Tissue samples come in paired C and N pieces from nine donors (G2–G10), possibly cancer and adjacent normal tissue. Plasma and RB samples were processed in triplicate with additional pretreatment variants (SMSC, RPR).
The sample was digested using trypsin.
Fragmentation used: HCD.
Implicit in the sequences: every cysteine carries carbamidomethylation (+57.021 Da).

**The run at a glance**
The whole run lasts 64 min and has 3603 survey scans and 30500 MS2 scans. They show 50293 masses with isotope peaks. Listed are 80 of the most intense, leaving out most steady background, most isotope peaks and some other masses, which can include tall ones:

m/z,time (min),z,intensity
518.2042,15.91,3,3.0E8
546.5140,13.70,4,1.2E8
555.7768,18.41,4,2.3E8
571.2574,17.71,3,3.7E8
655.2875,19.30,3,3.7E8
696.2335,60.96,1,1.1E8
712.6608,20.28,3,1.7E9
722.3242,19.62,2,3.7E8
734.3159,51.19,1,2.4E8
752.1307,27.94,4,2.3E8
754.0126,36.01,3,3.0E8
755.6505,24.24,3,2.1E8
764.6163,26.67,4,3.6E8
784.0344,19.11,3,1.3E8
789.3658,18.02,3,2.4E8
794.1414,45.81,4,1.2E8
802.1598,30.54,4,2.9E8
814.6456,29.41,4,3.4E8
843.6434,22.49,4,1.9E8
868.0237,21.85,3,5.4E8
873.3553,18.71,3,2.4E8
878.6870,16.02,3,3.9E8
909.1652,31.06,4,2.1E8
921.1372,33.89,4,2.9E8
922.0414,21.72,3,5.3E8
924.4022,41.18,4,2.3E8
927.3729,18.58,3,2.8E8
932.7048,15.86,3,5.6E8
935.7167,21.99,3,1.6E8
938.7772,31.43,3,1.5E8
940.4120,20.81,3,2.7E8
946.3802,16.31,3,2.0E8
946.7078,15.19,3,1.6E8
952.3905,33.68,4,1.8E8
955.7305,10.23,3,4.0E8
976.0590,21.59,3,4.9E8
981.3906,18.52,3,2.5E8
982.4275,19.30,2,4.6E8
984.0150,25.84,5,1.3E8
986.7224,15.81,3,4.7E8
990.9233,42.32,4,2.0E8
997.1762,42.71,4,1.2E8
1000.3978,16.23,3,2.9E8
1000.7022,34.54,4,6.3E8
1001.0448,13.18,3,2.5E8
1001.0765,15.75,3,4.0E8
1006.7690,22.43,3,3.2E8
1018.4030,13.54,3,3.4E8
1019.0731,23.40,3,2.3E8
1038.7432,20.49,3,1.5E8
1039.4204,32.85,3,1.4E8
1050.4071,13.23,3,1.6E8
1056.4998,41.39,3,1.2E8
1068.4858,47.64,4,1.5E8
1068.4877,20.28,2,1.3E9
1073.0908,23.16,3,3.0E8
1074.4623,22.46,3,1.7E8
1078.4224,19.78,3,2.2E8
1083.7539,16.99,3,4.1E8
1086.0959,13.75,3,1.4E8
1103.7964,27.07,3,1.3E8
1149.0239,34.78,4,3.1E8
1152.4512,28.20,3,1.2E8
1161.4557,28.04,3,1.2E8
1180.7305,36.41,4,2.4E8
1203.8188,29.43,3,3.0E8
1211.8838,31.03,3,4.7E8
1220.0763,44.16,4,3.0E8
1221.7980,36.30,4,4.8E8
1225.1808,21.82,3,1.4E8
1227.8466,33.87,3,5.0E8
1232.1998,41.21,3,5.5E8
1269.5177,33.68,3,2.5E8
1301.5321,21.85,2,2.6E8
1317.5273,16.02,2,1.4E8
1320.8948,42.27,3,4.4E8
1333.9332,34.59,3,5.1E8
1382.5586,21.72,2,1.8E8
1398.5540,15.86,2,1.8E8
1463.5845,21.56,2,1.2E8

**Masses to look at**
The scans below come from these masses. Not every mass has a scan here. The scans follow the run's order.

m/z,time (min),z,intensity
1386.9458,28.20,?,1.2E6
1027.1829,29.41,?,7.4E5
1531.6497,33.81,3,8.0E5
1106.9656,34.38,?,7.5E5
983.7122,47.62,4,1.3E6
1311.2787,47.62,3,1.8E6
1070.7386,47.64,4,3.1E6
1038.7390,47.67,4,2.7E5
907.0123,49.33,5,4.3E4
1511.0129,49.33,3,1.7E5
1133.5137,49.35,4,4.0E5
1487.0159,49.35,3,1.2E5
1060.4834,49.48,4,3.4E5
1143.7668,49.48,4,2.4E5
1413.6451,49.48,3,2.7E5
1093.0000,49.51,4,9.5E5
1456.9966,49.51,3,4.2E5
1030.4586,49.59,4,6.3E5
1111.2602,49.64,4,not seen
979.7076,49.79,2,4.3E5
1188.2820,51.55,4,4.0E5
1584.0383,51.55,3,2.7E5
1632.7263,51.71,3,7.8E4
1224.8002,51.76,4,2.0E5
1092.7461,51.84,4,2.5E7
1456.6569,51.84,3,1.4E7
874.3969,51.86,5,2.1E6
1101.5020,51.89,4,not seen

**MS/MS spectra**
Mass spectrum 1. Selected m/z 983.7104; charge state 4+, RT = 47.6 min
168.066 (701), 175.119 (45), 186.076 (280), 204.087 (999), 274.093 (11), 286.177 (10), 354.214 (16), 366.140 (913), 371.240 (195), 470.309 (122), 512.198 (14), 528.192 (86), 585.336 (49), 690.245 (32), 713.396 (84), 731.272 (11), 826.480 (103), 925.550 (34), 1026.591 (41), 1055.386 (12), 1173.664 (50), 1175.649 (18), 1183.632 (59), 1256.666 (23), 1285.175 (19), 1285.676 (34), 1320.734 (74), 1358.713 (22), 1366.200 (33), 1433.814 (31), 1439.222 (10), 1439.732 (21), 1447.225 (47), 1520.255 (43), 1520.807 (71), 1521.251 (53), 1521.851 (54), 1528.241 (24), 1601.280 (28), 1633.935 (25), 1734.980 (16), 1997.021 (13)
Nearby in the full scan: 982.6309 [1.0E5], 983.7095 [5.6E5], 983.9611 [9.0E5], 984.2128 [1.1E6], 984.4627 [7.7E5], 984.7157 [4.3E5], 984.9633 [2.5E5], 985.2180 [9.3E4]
Peaks accounted for:
ox HexNAc-2H2O	168.066
y1+	175.119
ox HexNAc-H2O	186.076
ox HexNAc	204.087
y3-NH3+	354.214
ox HexHexNAc	366.140
y3+	371.240
y4+	470.309
ox HexHexNAcFuc	512.198
ox Hex2HexNAc	528.192
y5+	585.336
y6+	713.396
y7+	826.480
y8+	925.550
y9+	1026.591
y10+	1173.664
Y1++	1183.632
Y1+Fuc++	1256.666
Y2++	1285.175
Y2++ M+1	1285.676
y11+	1320.734
Y3++	1366.200
y12+	1433.814
Y4++	1447.225
Y5++	1528.241
y14+	1633.935
y15+	1734.980
Candidate peptides: {"VSN[+1768.6395]QTLSLFFTVLQDVPVR": "90%"}

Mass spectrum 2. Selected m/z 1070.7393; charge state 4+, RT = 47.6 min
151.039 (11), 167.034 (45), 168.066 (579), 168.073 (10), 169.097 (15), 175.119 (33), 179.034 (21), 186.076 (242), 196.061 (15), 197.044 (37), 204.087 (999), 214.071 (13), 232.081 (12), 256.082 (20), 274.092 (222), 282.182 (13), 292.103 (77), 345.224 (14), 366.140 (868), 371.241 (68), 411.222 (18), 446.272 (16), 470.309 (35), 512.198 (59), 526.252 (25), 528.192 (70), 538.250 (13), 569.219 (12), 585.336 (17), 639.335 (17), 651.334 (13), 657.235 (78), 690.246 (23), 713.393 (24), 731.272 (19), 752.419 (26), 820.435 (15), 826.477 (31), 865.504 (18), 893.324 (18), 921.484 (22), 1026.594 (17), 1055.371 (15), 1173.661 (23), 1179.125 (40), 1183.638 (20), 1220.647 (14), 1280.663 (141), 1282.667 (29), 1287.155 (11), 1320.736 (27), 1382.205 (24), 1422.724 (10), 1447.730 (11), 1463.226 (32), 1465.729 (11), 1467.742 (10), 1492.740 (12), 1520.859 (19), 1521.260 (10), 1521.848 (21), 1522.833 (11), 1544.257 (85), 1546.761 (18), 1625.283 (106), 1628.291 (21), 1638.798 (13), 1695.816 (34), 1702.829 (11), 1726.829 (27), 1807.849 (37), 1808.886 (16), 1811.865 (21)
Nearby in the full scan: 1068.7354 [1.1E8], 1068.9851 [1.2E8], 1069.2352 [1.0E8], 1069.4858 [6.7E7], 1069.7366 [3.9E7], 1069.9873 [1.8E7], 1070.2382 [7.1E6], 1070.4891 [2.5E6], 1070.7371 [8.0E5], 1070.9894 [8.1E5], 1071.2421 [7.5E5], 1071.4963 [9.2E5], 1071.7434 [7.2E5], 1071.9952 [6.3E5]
Peaks accounted for: nothing assigned
Candidate peptides: not identified

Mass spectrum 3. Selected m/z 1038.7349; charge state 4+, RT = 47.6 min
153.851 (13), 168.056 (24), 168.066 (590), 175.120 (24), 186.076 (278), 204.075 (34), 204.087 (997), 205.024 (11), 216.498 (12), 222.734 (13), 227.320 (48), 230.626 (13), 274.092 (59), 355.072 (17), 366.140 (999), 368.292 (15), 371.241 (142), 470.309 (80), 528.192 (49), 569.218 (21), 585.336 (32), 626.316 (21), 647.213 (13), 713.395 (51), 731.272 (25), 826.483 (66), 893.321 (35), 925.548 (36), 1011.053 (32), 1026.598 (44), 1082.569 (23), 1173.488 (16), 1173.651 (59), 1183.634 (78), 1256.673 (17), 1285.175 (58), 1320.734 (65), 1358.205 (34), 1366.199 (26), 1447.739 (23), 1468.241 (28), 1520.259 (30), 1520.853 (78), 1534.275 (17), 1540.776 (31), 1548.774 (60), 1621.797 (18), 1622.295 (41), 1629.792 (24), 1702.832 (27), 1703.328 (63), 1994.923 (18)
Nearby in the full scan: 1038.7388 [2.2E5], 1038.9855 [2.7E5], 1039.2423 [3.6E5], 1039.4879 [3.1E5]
Peaks accounted for:
ox HexNAc-2H2O	168.066
y1+	175.120
ox HexNAc-H2O	186.076
ox HexNAc	204.087
ox HexHexNAc	366.140
y3+	371.241
y4+	470.309
ox Hex2HexNAc	528.192
y5+	585.336
b6-NH3+	626.316
y6+	713.395
y7+	826.483
y8+	925.548
y9+	1026.598
Y1++	1183.634
Y2++	1285.175
y11+	1320.734
Y3++	1366.199
y13+	1520.853
Candidate peptides: {"VSNQTLSLFFTVLQDVPVR carrying about 1988 Da of N-glycan of unsettled composition, taking the precursor as the M+1 isotope peak": "90%"}

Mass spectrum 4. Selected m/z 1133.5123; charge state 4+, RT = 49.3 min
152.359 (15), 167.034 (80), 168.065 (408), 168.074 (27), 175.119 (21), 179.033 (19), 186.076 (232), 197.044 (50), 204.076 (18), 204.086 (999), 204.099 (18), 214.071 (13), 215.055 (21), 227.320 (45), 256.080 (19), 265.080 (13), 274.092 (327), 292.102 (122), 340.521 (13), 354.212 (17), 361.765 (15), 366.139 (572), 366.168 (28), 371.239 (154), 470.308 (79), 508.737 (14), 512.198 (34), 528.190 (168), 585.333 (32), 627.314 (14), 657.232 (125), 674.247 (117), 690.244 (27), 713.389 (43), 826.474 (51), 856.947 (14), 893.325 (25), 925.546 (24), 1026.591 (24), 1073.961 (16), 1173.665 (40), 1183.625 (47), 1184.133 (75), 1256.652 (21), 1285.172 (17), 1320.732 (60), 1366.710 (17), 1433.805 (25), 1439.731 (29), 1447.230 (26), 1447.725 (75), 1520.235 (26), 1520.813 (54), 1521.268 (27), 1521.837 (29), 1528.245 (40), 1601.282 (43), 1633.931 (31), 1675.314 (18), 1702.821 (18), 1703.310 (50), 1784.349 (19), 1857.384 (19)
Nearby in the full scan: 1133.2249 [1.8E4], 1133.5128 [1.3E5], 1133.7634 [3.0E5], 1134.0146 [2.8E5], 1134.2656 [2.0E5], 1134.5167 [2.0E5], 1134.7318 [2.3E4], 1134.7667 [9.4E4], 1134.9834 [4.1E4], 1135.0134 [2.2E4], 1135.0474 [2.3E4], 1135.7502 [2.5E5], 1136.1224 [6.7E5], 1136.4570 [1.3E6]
Peaks accounted for:
ox HexNAc-2H2O	168.065
y1+	175.119
ox HexNAc-H2O	186.076
ox HexNAc	204.086
ox NeuAc-H2O	274.092
ox NeuAc	292.102
y3-NH3+	354.212
ox HexHexNAc	366.139
y3+	371.239
y4+	470.308
ox HexHexNAcFuc	512.198
ox Hex2HexNAc	528.190
y5+	585.333
ox HexHexNAcNeuAc	657.232
y6+	713.389
y7+	826.474
y8+	925.546
y9+	1026.591
y10+	1173.665
Y1++	1183.625
Y1++ M+1	1184.133
Y1+Fuc++	1256.652
Y2++	1285.172
y11+	1320.732
y12+	1433.805
Y4++	1447.230
Y4++ M+1	1447.725
Y5++	1528.245
y14+	1633.931
Candidate peptides: {"VSNQTLSLFFTVLQDVPVR, glycosylated (about 2368 Da of glycan, composition uncertain)": "90%"}

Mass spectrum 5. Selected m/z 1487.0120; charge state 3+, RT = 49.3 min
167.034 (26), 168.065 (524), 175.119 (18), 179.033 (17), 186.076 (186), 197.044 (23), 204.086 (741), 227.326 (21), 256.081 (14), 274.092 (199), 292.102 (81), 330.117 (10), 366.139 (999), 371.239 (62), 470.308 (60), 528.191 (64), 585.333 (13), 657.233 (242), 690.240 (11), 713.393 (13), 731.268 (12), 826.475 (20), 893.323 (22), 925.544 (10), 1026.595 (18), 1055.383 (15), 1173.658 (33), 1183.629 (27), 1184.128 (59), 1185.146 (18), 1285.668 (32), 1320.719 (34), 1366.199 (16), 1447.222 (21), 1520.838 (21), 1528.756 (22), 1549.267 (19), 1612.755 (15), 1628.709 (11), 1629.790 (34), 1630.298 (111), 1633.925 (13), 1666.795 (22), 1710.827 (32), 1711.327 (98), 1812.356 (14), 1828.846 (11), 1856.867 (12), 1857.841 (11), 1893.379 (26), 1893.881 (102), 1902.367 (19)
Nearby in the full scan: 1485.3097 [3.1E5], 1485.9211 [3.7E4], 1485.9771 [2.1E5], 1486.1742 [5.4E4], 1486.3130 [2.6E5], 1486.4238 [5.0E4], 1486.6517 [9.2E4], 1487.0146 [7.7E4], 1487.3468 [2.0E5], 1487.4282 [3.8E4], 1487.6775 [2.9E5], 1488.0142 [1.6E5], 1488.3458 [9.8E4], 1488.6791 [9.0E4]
Peaks accounted for:
ox HexNAc-2H2O	168.065
y1+	175.119
ox HexNAc-H2O	186.076
ox HexNAc	204.086
ox HexHexNAc	366.139
y3+	371.239
y4+	470.308
ox Hex2HexNAc	528.191
y5+	585.333
y6+	713.393
y7+	826.475
y8+	925.544
y9+	1026.595
y10+	1173.658
Y1++	1183.629
Y1++ M+1	1184.128
y11+	1320.719
Y3++	1366.199
Y4++	1447.222
y13+	1520.838
y14+	1633.925
Candidate peptides: {"VSNQTLSLFFTVLQDVPVR with an N-glycan of about 2296 Da, composition not settled": "90%"}

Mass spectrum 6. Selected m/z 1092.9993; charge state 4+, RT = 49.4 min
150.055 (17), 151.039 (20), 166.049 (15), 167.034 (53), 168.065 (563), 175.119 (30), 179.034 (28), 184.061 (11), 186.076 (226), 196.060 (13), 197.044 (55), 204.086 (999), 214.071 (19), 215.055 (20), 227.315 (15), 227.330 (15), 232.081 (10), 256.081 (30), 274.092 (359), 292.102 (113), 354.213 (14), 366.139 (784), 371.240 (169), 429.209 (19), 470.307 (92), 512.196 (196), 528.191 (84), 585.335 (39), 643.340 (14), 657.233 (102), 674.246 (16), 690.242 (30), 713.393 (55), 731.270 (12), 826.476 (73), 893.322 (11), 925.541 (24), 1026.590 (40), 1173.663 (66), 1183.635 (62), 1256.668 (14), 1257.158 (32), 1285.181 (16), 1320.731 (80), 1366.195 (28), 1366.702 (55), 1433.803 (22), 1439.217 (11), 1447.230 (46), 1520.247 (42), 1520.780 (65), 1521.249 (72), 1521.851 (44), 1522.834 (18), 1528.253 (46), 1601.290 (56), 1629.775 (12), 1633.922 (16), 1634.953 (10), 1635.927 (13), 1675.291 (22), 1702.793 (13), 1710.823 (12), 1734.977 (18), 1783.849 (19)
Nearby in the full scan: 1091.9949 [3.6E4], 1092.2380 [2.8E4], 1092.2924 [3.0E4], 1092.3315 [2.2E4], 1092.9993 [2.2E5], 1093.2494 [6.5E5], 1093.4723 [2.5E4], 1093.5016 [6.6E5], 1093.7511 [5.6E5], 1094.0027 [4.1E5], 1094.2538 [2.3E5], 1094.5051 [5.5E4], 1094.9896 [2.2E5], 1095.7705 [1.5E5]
Peaks accounted for:
ox HexNAc-2H2O	168.065
y1+	175.119
ox HexNAc-H2O	186.076
ox HexNAc	204.086
ox NeuAc-H2O	274.092
ox NeuAc	292.102
y3-NH3+	354.213
ox HexHexNAc	366.139
y3+	371.240
b4+	429.209
y4+	470.307
ox HexHexNAcFuc	512.196
ox Hex2HexNAc	528.191
y5+	585.335
b6+	643.340
ox HexHexNAcNeuAc	657.233
y6+	713.393
y7+	826.476
y8+	925.541
y9+	1026.590
y10+	1173.663
Y1++	1183.635
Y1+Fuc++	1256.668
Y2++	1285.181
y11+	1320.731
Y3++	1366.195
Y3++ M+1	1366.702
y12+	1433.803
Y4++	1447.230
Y5++	1528.253
y14+	1633.922
y15+	1734.977
Candidate peptides: {"VSNQTLSLFFTVLQDVPVR plus an N-glycan near 2206 Da; its composition is open": "90%"}

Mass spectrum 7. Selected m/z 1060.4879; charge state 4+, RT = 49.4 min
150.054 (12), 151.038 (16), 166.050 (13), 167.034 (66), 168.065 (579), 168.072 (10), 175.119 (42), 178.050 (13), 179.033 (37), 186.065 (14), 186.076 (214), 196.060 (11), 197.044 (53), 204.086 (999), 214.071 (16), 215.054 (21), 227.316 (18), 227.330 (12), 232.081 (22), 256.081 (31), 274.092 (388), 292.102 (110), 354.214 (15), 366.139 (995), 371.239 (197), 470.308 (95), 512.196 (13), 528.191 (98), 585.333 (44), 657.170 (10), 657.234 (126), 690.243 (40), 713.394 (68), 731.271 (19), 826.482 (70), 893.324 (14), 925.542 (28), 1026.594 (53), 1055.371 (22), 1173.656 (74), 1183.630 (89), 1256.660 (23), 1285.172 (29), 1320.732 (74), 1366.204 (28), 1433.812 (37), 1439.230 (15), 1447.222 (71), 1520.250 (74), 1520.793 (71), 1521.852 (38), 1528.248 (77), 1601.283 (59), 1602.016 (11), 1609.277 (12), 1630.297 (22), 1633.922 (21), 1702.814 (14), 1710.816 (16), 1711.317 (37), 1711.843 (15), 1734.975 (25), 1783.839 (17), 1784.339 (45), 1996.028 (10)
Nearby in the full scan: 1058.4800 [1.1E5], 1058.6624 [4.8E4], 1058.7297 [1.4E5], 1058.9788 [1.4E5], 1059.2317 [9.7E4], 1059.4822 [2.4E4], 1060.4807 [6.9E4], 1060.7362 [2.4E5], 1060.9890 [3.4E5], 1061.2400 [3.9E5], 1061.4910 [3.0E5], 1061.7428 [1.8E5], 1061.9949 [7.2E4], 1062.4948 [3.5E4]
Peaks accounted for:
ox HexNAc-2H2O	168.065
y1+	175.119
ox HexNAc-H2O	186.076
ox HexNAc	204.086
ox NeuAc-H2O	274.092
ox NeuAc	292.102
y3-NH3+	354.214
ox HexHexNAc	366.139
y3+	371.239
y4+	470.308
ox Hex2HexNAc	528.191
y5+	585.333
ox HexHexNAcNeuAc	657.234
y6+	713.394
y7+	826.482
y8+	925.542
y9+	1026.594
y10+	1173.656
Y1++	1183.630
Y2++	1285.172
y11+	1320.732
Y3++	1366.204
y12+	1433.812
Y4++	1447.222
Y5++	1528.248
y14+	1633.922
y15+	1734.975
Candidate peptides: {"VSNQTLSLFFTVLQDVPVR with an N-glycan of about 2076 Da, composition not settled": "90%"}

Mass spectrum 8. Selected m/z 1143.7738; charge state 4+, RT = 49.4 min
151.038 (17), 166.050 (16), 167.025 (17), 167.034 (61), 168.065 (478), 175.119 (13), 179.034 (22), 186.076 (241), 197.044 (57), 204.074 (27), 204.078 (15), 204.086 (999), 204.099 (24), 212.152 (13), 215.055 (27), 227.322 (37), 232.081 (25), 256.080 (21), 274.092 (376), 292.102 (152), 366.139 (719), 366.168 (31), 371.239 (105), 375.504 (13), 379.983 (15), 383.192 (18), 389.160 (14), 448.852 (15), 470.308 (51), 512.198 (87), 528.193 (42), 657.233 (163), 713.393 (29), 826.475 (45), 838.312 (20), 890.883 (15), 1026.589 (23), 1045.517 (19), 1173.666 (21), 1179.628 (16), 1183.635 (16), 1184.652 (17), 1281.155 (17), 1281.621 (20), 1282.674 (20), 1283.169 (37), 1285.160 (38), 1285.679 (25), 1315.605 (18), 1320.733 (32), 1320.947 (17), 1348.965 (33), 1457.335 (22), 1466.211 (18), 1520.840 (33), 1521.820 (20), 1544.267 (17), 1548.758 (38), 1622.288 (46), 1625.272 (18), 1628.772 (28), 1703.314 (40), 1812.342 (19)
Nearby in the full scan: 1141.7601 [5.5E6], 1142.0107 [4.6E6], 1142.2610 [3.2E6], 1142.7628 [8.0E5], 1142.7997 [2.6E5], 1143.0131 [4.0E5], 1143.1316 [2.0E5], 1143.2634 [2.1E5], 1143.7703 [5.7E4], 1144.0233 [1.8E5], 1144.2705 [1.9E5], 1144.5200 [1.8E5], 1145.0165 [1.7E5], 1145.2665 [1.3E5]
Peaks accounted for:
ox HexNAc-2H2O	168.065
y1+	175.119
ox HexNAc-H2O	186.076
ox HexNAc	204.086
ox NeuAc-H2O	274.092
ox NeuAc	292.102
ox HexHexNAc	366.139
y3+	371.239
y4+	470.308
ox HexHexNAcFuc	512.198
ox Hex2HexNAc	528.193
ox HexHexNAcNeuAc	657.233
y6+	713.393
y7+	826.475
y9+	1026.589
y10+	1173.666
Y1++	1183.635
Y2++	1285.160
y11+	1320.733
y13+	1520.840
Candidate peptides: {"VSNQTLSLFFTVLQDVPVR plus an N-glycan near 2409 Da; its composition is open": "90%"}

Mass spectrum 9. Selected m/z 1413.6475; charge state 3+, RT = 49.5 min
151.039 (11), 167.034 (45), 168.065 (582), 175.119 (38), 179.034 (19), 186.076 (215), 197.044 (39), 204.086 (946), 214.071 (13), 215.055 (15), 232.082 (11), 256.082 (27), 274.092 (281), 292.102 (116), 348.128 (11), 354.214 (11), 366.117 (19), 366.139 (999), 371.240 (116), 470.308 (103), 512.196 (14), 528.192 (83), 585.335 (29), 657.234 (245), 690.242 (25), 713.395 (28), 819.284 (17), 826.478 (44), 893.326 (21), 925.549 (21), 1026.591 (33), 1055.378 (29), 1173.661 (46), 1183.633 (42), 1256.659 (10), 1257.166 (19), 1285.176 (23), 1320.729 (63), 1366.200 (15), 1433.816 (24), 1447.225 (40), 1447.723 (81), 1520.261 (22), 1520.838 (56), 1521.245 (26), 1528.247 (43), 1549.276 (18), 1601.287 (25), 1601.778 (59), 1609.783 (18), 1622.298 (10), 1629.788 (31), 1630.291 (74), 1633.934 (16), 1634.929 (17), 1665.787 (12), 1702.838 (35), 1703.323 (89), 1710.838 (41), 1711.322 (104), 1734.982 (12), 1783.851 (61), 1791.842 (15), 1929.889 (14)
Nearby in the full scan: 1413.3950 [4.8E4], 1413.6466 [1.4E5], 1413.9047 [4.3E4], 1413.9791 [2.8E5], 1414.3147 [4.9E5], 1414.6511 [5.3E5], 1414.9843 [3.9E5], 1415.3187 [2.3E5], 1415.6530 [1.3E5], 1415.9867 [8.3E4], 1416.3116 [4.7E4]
Peaks accounted for:
ox HexNAc-2H2O	168.065
y1+	175.119
ox HexNAc-H2O	186.076
ox HexNAc	204.086
ox NeuAc-H2O	274.092
ox NeuAc	292.102
y3-NH3+	354.214
ox HexHexNAc	366.139
y3+	371.240
y4+	470.308
ox Hex2HexNAc	528.192
y5+	585.335
ox HexHexNAcNeuAc	657.234
y6+	713.395
y7+	826.478
y8+	925.549
y9+	1026.591
y10+	1173.661
Y1++	1183.633
Y2++	1285.176
y11+	1320.729
Y3++	1366.200
y12+	1433.816
Y4++	1447.225
Y4++ M+1	1447.723
y13+	1520.838
Y5++	1528.247
y14+	1633.934
y14+ M+1	1634.929
y15+	1734.982
Candidate peptides: {"VSNQTLSLFFTVLQDVPVR plus an N-glycan near 2076 Da; its composition is open": "90%"}

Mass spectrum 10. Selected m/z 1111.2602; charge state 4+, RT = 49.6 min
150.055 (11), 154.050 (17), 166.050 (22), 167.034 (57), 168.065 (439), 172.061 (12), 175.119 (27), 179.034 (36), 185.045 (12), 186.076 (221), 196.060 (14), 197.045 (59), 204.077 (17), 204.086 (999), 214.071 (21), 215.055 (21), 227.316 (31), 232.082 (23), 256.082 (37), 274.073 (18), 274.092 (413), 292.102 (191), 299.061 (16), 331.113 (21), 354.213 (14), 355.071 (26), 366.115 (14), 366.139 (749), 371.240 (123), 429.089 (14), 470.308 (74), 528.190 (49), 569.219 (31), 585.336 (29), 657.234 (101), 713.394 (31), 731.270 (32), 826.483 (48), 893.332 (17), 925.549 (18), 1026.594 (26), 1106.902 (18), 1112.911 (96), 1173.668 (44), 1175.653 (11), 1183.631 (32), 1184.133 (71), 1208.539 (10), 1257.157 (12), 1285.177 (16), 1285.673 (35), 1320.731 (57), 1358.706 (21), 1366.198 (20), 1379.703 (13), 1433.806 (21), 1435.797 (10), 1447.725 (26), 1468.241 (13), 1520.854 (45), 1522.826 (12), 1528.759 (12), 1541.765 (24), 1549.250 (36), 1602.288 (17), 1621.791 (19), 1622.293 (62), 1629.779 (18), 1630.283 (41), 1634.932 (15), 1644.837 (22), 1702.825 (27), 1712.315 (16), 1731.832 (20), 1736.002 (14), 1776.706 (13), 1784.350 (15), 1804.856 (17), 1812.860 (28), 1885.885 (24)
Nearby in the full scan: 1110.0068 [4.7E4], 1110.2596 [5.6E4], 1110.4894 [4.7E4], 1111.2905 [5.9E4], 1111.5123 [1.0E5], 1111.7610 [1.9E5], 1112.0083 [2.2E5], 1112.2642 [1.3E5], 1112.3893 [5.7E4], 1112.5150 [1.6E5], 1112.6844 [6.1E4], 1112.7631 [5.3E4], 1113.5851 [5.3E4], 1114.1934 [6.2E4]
Peaks accounted for:
ox HexNAc-2H2O	168.065
y1+	175.119
ox HexNAc-H2O	186.076
ox HexNAc	204.086
ox NeuAc-H2O	274.092
ox NeuAc	292.102
y3-NH3+	354.213
ox HexHexNAc	366.139
y3+	371.240
y4+	470.308
ox Hex2HexNAc	528.190
y5+	585.336
ox HexHexNAcNeuAc	657.234
y6+	713.394
y7+	826.483
y8+	925.549
y9+	1026.594
y10+	1173.668
Y1++	1183.631
Y1++ M+1	1184.133
Y2++	1285.177
Y2++ M+1	1285.673
y11+	1320.731
Y3++	1366.198
y12+	1433.806
y13+	1520.854
Candidate peptides: {"VSN[+2278.8092]QTLSLFFTVLQDVPVR": "90%"}

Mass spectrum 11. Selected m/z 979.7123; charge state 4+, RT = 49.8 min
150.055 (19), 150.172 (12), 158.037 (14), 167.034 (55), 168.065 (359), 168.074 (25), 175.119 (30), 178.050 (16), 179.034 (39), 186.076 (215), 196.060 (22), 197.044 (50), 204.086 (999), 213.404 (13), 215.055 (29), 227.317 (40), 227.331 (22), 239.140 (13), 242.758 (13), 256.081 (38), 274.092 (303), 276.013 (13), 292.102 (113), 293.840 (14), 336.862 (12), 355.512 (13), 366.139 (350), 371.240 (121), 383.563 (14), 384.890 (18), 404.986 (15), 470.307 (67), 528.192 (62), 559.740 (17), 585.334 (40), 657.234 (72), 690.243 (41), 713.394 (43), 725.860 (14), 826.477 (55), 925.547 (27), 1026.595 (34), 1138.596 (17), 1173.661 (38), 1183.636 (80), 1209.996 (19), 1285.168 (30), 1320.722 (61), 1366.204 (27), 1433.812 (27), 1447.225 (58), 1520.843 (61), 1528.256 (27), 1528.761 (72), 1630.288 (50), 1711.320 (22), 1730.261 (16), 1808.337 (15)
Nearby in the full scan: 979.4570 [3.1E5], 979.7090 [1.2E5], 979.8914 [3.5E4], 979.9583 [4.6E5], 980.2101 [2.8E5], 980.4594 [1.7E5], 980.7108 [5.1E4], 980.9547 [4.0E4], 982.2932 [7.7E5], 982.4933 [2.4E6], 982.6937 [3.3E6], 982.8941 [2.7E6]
Peaks accounted for:
ox HexNAc-2H2O	168.065
y1+	175.119
ox HexNAc-H2O	186.076
ox HexNAc	204.086
ox NeuAc-H2O	274.092
ox NeuAc	292.102
ox HexHexNAc	366.139
y3+	371.240
y4+	470.307
ox Hex2HexNAc	528.192
y5+	585.334
ox HexHexNAcNeuAc	657.234
y6+	713.394
y7+	826.477
y8+	925.547
y9+	1026.595
y10+	1173.661
Y1++	1183.636
Y2++	1285.168
y11+	1320.722
Y3++	1366.204
y12+	1433.812
Y4++	1447.225
y13+	1520.843
Y5++	1528.256
Y5++ M+1	1528.761
Candidate peptides: {"VSN[+1751.6242]QTLSLFFTVLQDVPVR isolated at M+1": "90%"}

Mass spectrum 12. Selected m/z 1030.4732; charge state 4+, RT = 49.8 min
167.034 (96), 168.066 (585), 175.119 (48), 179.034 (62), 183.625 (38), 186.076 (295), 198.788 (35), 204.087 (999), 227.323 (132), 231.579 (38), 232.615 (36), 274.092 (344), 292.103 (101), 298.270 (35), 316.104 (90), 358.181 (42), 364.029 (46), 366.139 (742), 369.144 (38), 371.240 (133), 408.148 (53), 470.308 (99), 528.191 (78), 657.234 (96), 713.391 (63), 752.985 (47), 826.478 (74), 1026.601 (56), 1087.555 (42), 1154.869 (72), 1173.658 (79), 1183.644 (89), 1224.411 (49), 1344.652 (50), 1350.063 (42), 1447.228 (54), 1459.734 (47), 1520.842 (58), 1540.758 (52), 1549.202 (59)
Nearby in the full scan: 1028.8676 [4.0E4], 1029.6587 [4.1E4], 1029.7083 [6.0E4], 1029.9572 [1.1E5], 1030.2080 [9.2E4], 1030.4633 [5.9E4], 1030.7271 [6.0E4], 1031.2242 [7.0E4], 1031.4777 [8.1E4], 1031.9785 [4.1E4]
Peaks accounted for:
ox HexNAc-2H2O	168.066
y1+	175.119
ox HexNAc-H2O	186.076
ox HexNAc	204.087
ox NeuAc-H2O	274.092
ox NeuAc	292.103
ox HexHexNAc	366.139
y3+	371.240
y4+	470.308
ox Hex2HexNAc	528.191
ox HexHexNAcNeuAc	657.234
y6+	713.391
y7+	826.478
y9+	1026.601
y10+	1173.658
Y1++	1183.644
Y4++	1447.228
y13+	1520.842
Candidate peptides: {"VSN[+1954.7036]QTLSLFFTVLQDVPVR isolated at M+1": "90%"}

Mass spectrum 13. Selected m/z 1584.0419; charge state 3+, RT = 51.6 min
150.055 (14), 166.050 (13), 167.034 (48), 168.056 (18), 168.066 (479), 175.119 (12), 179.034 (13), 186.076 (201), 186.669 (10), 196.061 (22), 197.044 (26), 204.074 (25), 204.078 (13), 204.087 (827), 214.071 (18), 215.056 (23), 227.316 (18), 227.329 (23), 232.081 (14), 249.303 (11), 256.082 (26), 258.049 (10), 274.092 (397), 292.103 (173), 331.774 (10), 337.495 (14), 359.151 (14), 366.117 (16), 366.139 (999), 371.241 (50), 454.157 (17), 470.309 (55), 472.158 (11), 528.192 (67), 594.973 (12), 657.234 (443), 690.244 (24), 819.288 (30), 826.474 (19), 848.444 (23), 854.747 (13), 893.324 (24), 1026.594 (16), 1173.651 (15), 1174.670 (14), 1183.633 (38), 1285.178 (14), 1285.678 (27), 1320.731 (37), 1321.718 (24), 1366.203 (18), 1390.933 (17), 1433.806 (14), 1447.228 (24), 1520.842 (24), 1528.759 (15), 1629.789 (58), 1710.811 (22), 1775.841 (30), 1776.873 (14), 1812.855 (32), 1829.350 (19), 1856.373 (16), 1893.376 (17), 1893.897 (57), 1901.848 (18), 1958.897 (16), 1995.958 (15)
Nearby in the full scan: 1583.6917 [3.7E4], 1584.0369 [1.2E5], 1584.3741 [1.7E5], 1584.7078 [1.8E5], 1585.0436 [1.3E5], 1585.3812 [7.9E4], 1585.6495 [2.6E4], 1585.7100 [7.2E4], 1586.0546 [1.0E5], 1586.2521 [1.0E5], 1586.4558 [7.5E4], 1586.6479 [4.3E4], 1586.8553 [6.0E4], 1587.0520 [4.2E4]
Peaks accounted for:
ox HexNAc-2H2O	168.066
y1+	175.119
ox HexNAc-H2O	186.076
ox HexNAc	204.087
ox NeuAc-H2O	274.092
ox NeuAc	292.103
ox HexHexNAc	366.139
y3+	371.241
y4+	470.309
ox Hex2HexNAc	528.192
ox HexHexNAcNeuAc	657.234
y7+	826.474
y9+	1026.594
y10+	1173.651
Y1++	1183.633
Y2++	1285.178
Y2++ M+1	1285.678
y11+	1320.731
Y3++	1366.203
y12+	1433.806
Y4++	1447.228
y13+	1520.842
Candidate peptides: {"VSNQTLSLFFTVLQDVPVR with an N-glycan of about 2587 Da, composition not settled": "90%"}

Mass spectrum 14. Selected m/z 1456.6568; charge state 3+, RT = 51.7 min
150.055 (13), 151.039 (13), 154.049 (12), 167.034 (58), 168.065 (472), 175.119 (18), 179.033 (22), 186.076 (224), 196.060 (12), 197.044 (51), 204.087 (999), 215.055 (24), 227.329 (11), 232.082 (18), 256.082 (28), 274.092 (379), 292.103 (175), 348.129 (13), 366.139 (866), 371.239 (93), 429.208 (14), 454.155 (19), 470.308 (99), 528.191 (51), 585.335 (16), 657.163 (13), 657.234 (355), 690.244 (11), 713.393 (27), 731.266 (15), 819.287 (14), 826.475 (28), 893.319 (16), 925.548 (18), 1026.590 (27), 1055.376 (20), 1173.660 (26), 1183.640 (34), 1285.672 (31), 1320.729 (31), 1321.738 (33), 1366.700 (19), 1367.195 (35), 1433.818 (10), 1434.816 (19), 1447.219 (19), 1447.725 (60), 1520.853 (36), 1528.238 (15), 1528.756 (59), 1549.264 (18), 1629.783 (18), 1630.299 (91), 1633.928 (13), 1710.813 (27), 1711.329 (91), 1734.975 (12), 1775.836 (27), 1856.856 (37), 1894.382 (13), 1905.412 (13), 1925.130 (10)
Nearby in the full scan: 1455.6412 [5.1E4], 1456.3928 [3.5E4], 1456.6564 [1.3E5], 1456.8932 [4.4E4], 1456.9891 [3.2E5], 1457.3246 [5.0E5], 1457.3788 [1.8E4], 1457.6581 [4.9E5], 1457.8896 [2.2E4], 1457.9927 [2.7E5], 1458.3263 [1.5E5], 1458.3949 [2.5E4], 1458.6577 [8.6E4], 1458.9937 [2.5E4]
Peaks accounted for:
ox HexNAc-2H2O	168.065
y1+	175.119
ox HexNAc-H2O	186.076
ox HexNAc	204.087
ox NeuAc-H2O	274.092
ox NeuAc	292.103
ox HexHexNAc	366.139
y3+	371.239
b4+	429.208
y4+	470.308
ox Hex2HexNAc	528.191
y5+	585.335
ox HexHexNAcNeuAc	657.234
y6+	713.393
y7+	826.475
y8+	925.548
y9+	1026.590
y10+	1173.660
Y1++	1183.640
y11+	1320.729
y11+ M+1	1321.738
y12+	1433.818
Y4++	1447.219
Y4++ M+1	1447.725
y13+	1520.853
Y5++	1528.238
y14+	1633.928
y15+	1734.975
Candidate peptides: {"VSN[+2204.7724]QTLSLFFTVLQDVPVR": "90%"}

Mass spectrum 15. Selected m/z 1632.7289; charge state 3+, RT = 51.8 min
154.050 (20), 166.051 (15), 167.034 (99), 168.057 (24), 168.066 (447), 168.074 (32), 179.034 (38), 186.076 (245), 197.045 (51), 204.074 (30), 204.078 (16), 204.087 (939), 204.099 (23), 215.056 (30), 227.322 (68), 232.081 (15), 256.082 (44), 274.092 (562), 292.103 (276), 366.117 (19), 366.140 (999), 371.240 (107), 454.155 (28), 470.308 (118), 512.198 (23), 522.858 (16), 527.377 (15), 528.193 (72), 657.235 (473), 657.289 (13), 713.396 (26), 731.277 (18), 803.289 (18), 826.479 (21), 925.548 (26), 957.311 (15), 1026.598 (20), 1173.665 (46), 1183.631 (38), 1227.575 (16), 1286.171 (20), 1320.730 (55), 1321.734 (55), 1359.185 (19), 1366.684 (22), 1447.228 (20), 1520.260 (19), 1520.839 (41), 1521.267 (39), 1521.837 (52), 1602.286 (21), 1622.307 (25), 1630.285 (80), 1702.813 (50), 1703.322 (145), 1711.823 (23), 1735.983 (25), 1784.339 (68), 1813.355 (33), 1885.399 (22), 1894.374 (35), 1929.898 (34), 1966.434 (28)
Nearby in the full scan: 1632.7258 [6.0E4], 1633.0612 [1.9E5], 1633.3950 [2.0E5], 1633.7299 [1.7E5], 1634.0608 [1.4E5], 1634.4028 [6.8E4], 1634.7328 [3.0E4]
Peaks accounted for:
ox HexNAc-2H2O	168.066
ox HexNAc-H2O	186.076
ox HexNAc	204.087
ox NeuAc-H2O	274.092
ox NeuAc	292.103
ox HexHexNAc	366.140
y3+	371.240
y4+	470.308
ox HexHexNAcFuc	512.198
ox Hex2HexNAc	528.193
ox HexHexNAcNeuAc	657.235
y6+	713.396
y7+	826.479
y8+	925.548
y9+	1026.598
y10+	1173.665
Y1++	1183.631
y11+	1320.730
y11+ M+1	1321.734
Y4++	1447.228
y13+	1520.839
y13+ M+1	1521.837
Candidate peptides: {"VSNQTLSLFFTVLQDVPVR, glycosylated (about 2733 Da of glycan, composition uncertain)": "90%"}

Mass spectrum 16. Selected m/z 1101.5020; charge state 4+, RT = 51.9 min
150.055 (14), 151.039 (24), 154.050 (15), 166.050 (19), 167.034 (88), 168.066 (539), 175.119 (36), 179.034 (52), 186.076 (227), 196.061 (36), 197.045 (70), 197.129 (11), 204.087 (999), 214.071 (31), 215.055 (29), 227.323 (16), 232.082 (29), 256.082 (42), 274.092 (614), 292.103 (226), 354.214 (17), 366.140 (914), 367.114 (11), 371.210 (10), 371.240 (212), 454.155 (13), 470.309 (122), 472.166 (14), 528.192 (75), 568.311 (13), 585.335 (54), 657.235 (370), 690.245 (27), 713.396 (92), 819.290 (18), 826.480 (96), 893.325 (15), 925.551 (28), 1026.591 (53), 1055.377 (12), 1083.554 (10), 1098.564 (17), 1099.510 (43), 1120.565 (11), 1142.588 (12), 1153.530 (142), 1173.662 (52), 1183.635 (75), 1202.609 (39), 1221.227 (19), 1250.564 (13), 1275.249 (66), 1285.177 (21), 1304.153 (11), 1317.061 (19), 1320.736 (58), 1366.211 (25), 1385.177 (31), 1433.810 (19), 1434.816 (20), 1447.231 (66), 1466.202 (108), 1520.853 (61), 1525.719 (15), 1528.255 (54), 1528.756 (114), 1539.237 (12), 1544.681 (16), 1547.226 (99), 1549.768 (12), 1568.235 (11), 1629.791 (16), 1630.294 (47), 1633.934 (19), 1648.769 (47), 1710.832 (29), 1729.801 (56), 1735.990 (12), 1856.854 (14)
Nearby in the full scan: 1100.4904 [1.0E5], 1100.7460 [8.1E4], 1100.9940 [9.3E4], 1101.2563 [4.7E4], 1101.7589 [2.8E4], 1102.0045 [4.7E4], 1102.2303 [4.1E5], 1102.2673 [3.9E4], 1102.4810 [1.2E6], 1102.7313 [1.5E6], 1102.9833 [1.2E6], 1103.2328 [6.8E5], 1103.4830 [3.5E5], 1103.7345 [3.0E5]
Peaks accounted for:
ox HexNAc-2H2O	168.066
y1+	175.119
ox HexNAc-H2O	186.076
internal VP	197.129
ox HexNAc	204.087
ox NeuAc-H2O	274.092
ox NeuAc	292.103
y3-NH3+	354.214
ox HexHexNAc	366.140
y3+	371.240
y4+	470.309
ox Hex2HexNAc	528.192
y5-NH3+	568.311
y5+	585.335
ox HexHexNAcNeuAc	657.235
y6+	713.396
y7+	826.480
y8+	925.551
y9+	1026.591
b10-NH3+	1120.565
y10+	1173.662
Y1++	1183.635
Y2++	1285.177
y11+	1320.736
Y3++	1366.211
y12+	1433.810
y12+ M+1	1434.816
Y4++	1447.231
y13+	1520.853
Y5++	1528.255
Y5++ M+1	1528.756
y14+	1633.934
Candidate peptides: {"VSN[+2237.7827]QTLSLFFTVLQDVPVR isolated at M+2": "90%"}

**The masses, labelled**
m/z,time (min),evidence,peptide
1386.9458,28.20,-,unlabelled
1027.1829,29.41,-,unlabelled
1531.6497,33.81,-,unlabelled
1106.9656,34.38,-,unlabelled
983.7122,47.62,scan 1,VSN[+1768.6395]QTLSLFFTVLQDVPVR
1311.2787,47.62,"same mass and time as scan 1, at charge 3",VSN[+1768.6395]QTLSLFFTVLQDVPVR
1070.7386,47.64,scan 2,unlabelled
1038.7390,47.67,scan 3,"VSNQTLSLFFTVLQDVPVR, glycosylated (about 1988 Da of glycan, composition uncertain), taking the precursor as the M+1 isotope peak"
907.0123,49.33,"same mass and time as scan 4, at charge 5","VSNQTLSLFFTVLQDVPVR, glycosylated (about 2368 Da of glycan, composition uncertain)"
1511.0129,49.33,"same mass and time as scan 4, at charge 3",VSNQTLSLFFTVLQDVPVR plus an N-glycan near 2368 Da; its composition is open
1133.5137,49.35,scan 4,"VSNQTLSLFFTVLQDVPVR, glycosylated (about 2368 Da of glycan, composition uncertain)"
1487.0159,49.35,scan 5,"VSNQTLSLFFTVLQDVPVR, glycosylated (about 2296 Da of glycan, composition uncertain)"
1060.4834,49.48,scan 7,VSNQTLSLFFTVLQDVPVR plus an N-glycan near 2076 Da; its composition is open
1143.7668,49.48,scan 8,"VSNQTLSLFFTVLQDVPVR with an N-glycan of about 2409 Da, composition not settled"
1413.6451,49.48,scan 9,VSNQTLSLFFTVLQDVPVR carrying about 2076 Da of N-glycan of unsettled composition
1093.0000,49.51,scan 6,VSNQTLSLFFTVLQDVPVR plus an N-glycan near 2206 Da; its composition is open
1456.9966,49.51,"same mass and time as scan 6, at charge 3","VSNQTLSLFFTVLQDVPVR, glycosylated (about 2206 Da of glycan, composition uncertain)"
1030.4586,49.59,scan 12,VSN[+1954.7036]QTLSLFFTVLQDVPVR isolated at M+1
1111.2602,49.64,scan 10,VSN[+2278.8092]QTLSLFFTVLQDVPVR
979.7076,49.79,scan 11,VSN[+1751.6242]QTLSLFFTVLQDVPVR isolated at M+1
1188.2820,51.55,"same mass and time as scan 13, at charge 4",VSNQTLSLFFTVLQDVPVR plus an N-glycan near 2587 Da; its composition is open
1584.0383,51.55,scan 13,"VSNQTLSLFFTVLQDVPVR with an N-glycan of about 2587 Da, composition not settled"
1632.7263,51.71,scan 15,"VSNQTLSLFFTVLQDVPVR with an N-glycan of about 2733 Da, composition not settled"
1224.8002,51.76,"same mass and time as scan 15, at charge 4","VSNQTLSLFFTVLQDVPVR, glycosylated (about 2733 Da of glycan, composition uncertain)"
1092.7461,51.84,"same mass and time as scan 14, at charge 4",VSN[+2204.7724]QTLSLFFTVLQDVPVR
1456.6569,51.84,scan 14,VSN[+2204.7724]QTLSLFFTVLQDVPVR
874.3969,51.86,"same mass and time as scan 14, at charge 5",VSN[+2204.7724]QTLSLFFTVLQDVPVR
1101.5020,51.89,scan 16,VSN[+2237.7827]QTLSLFFTVLQDVPVR isolated at M+2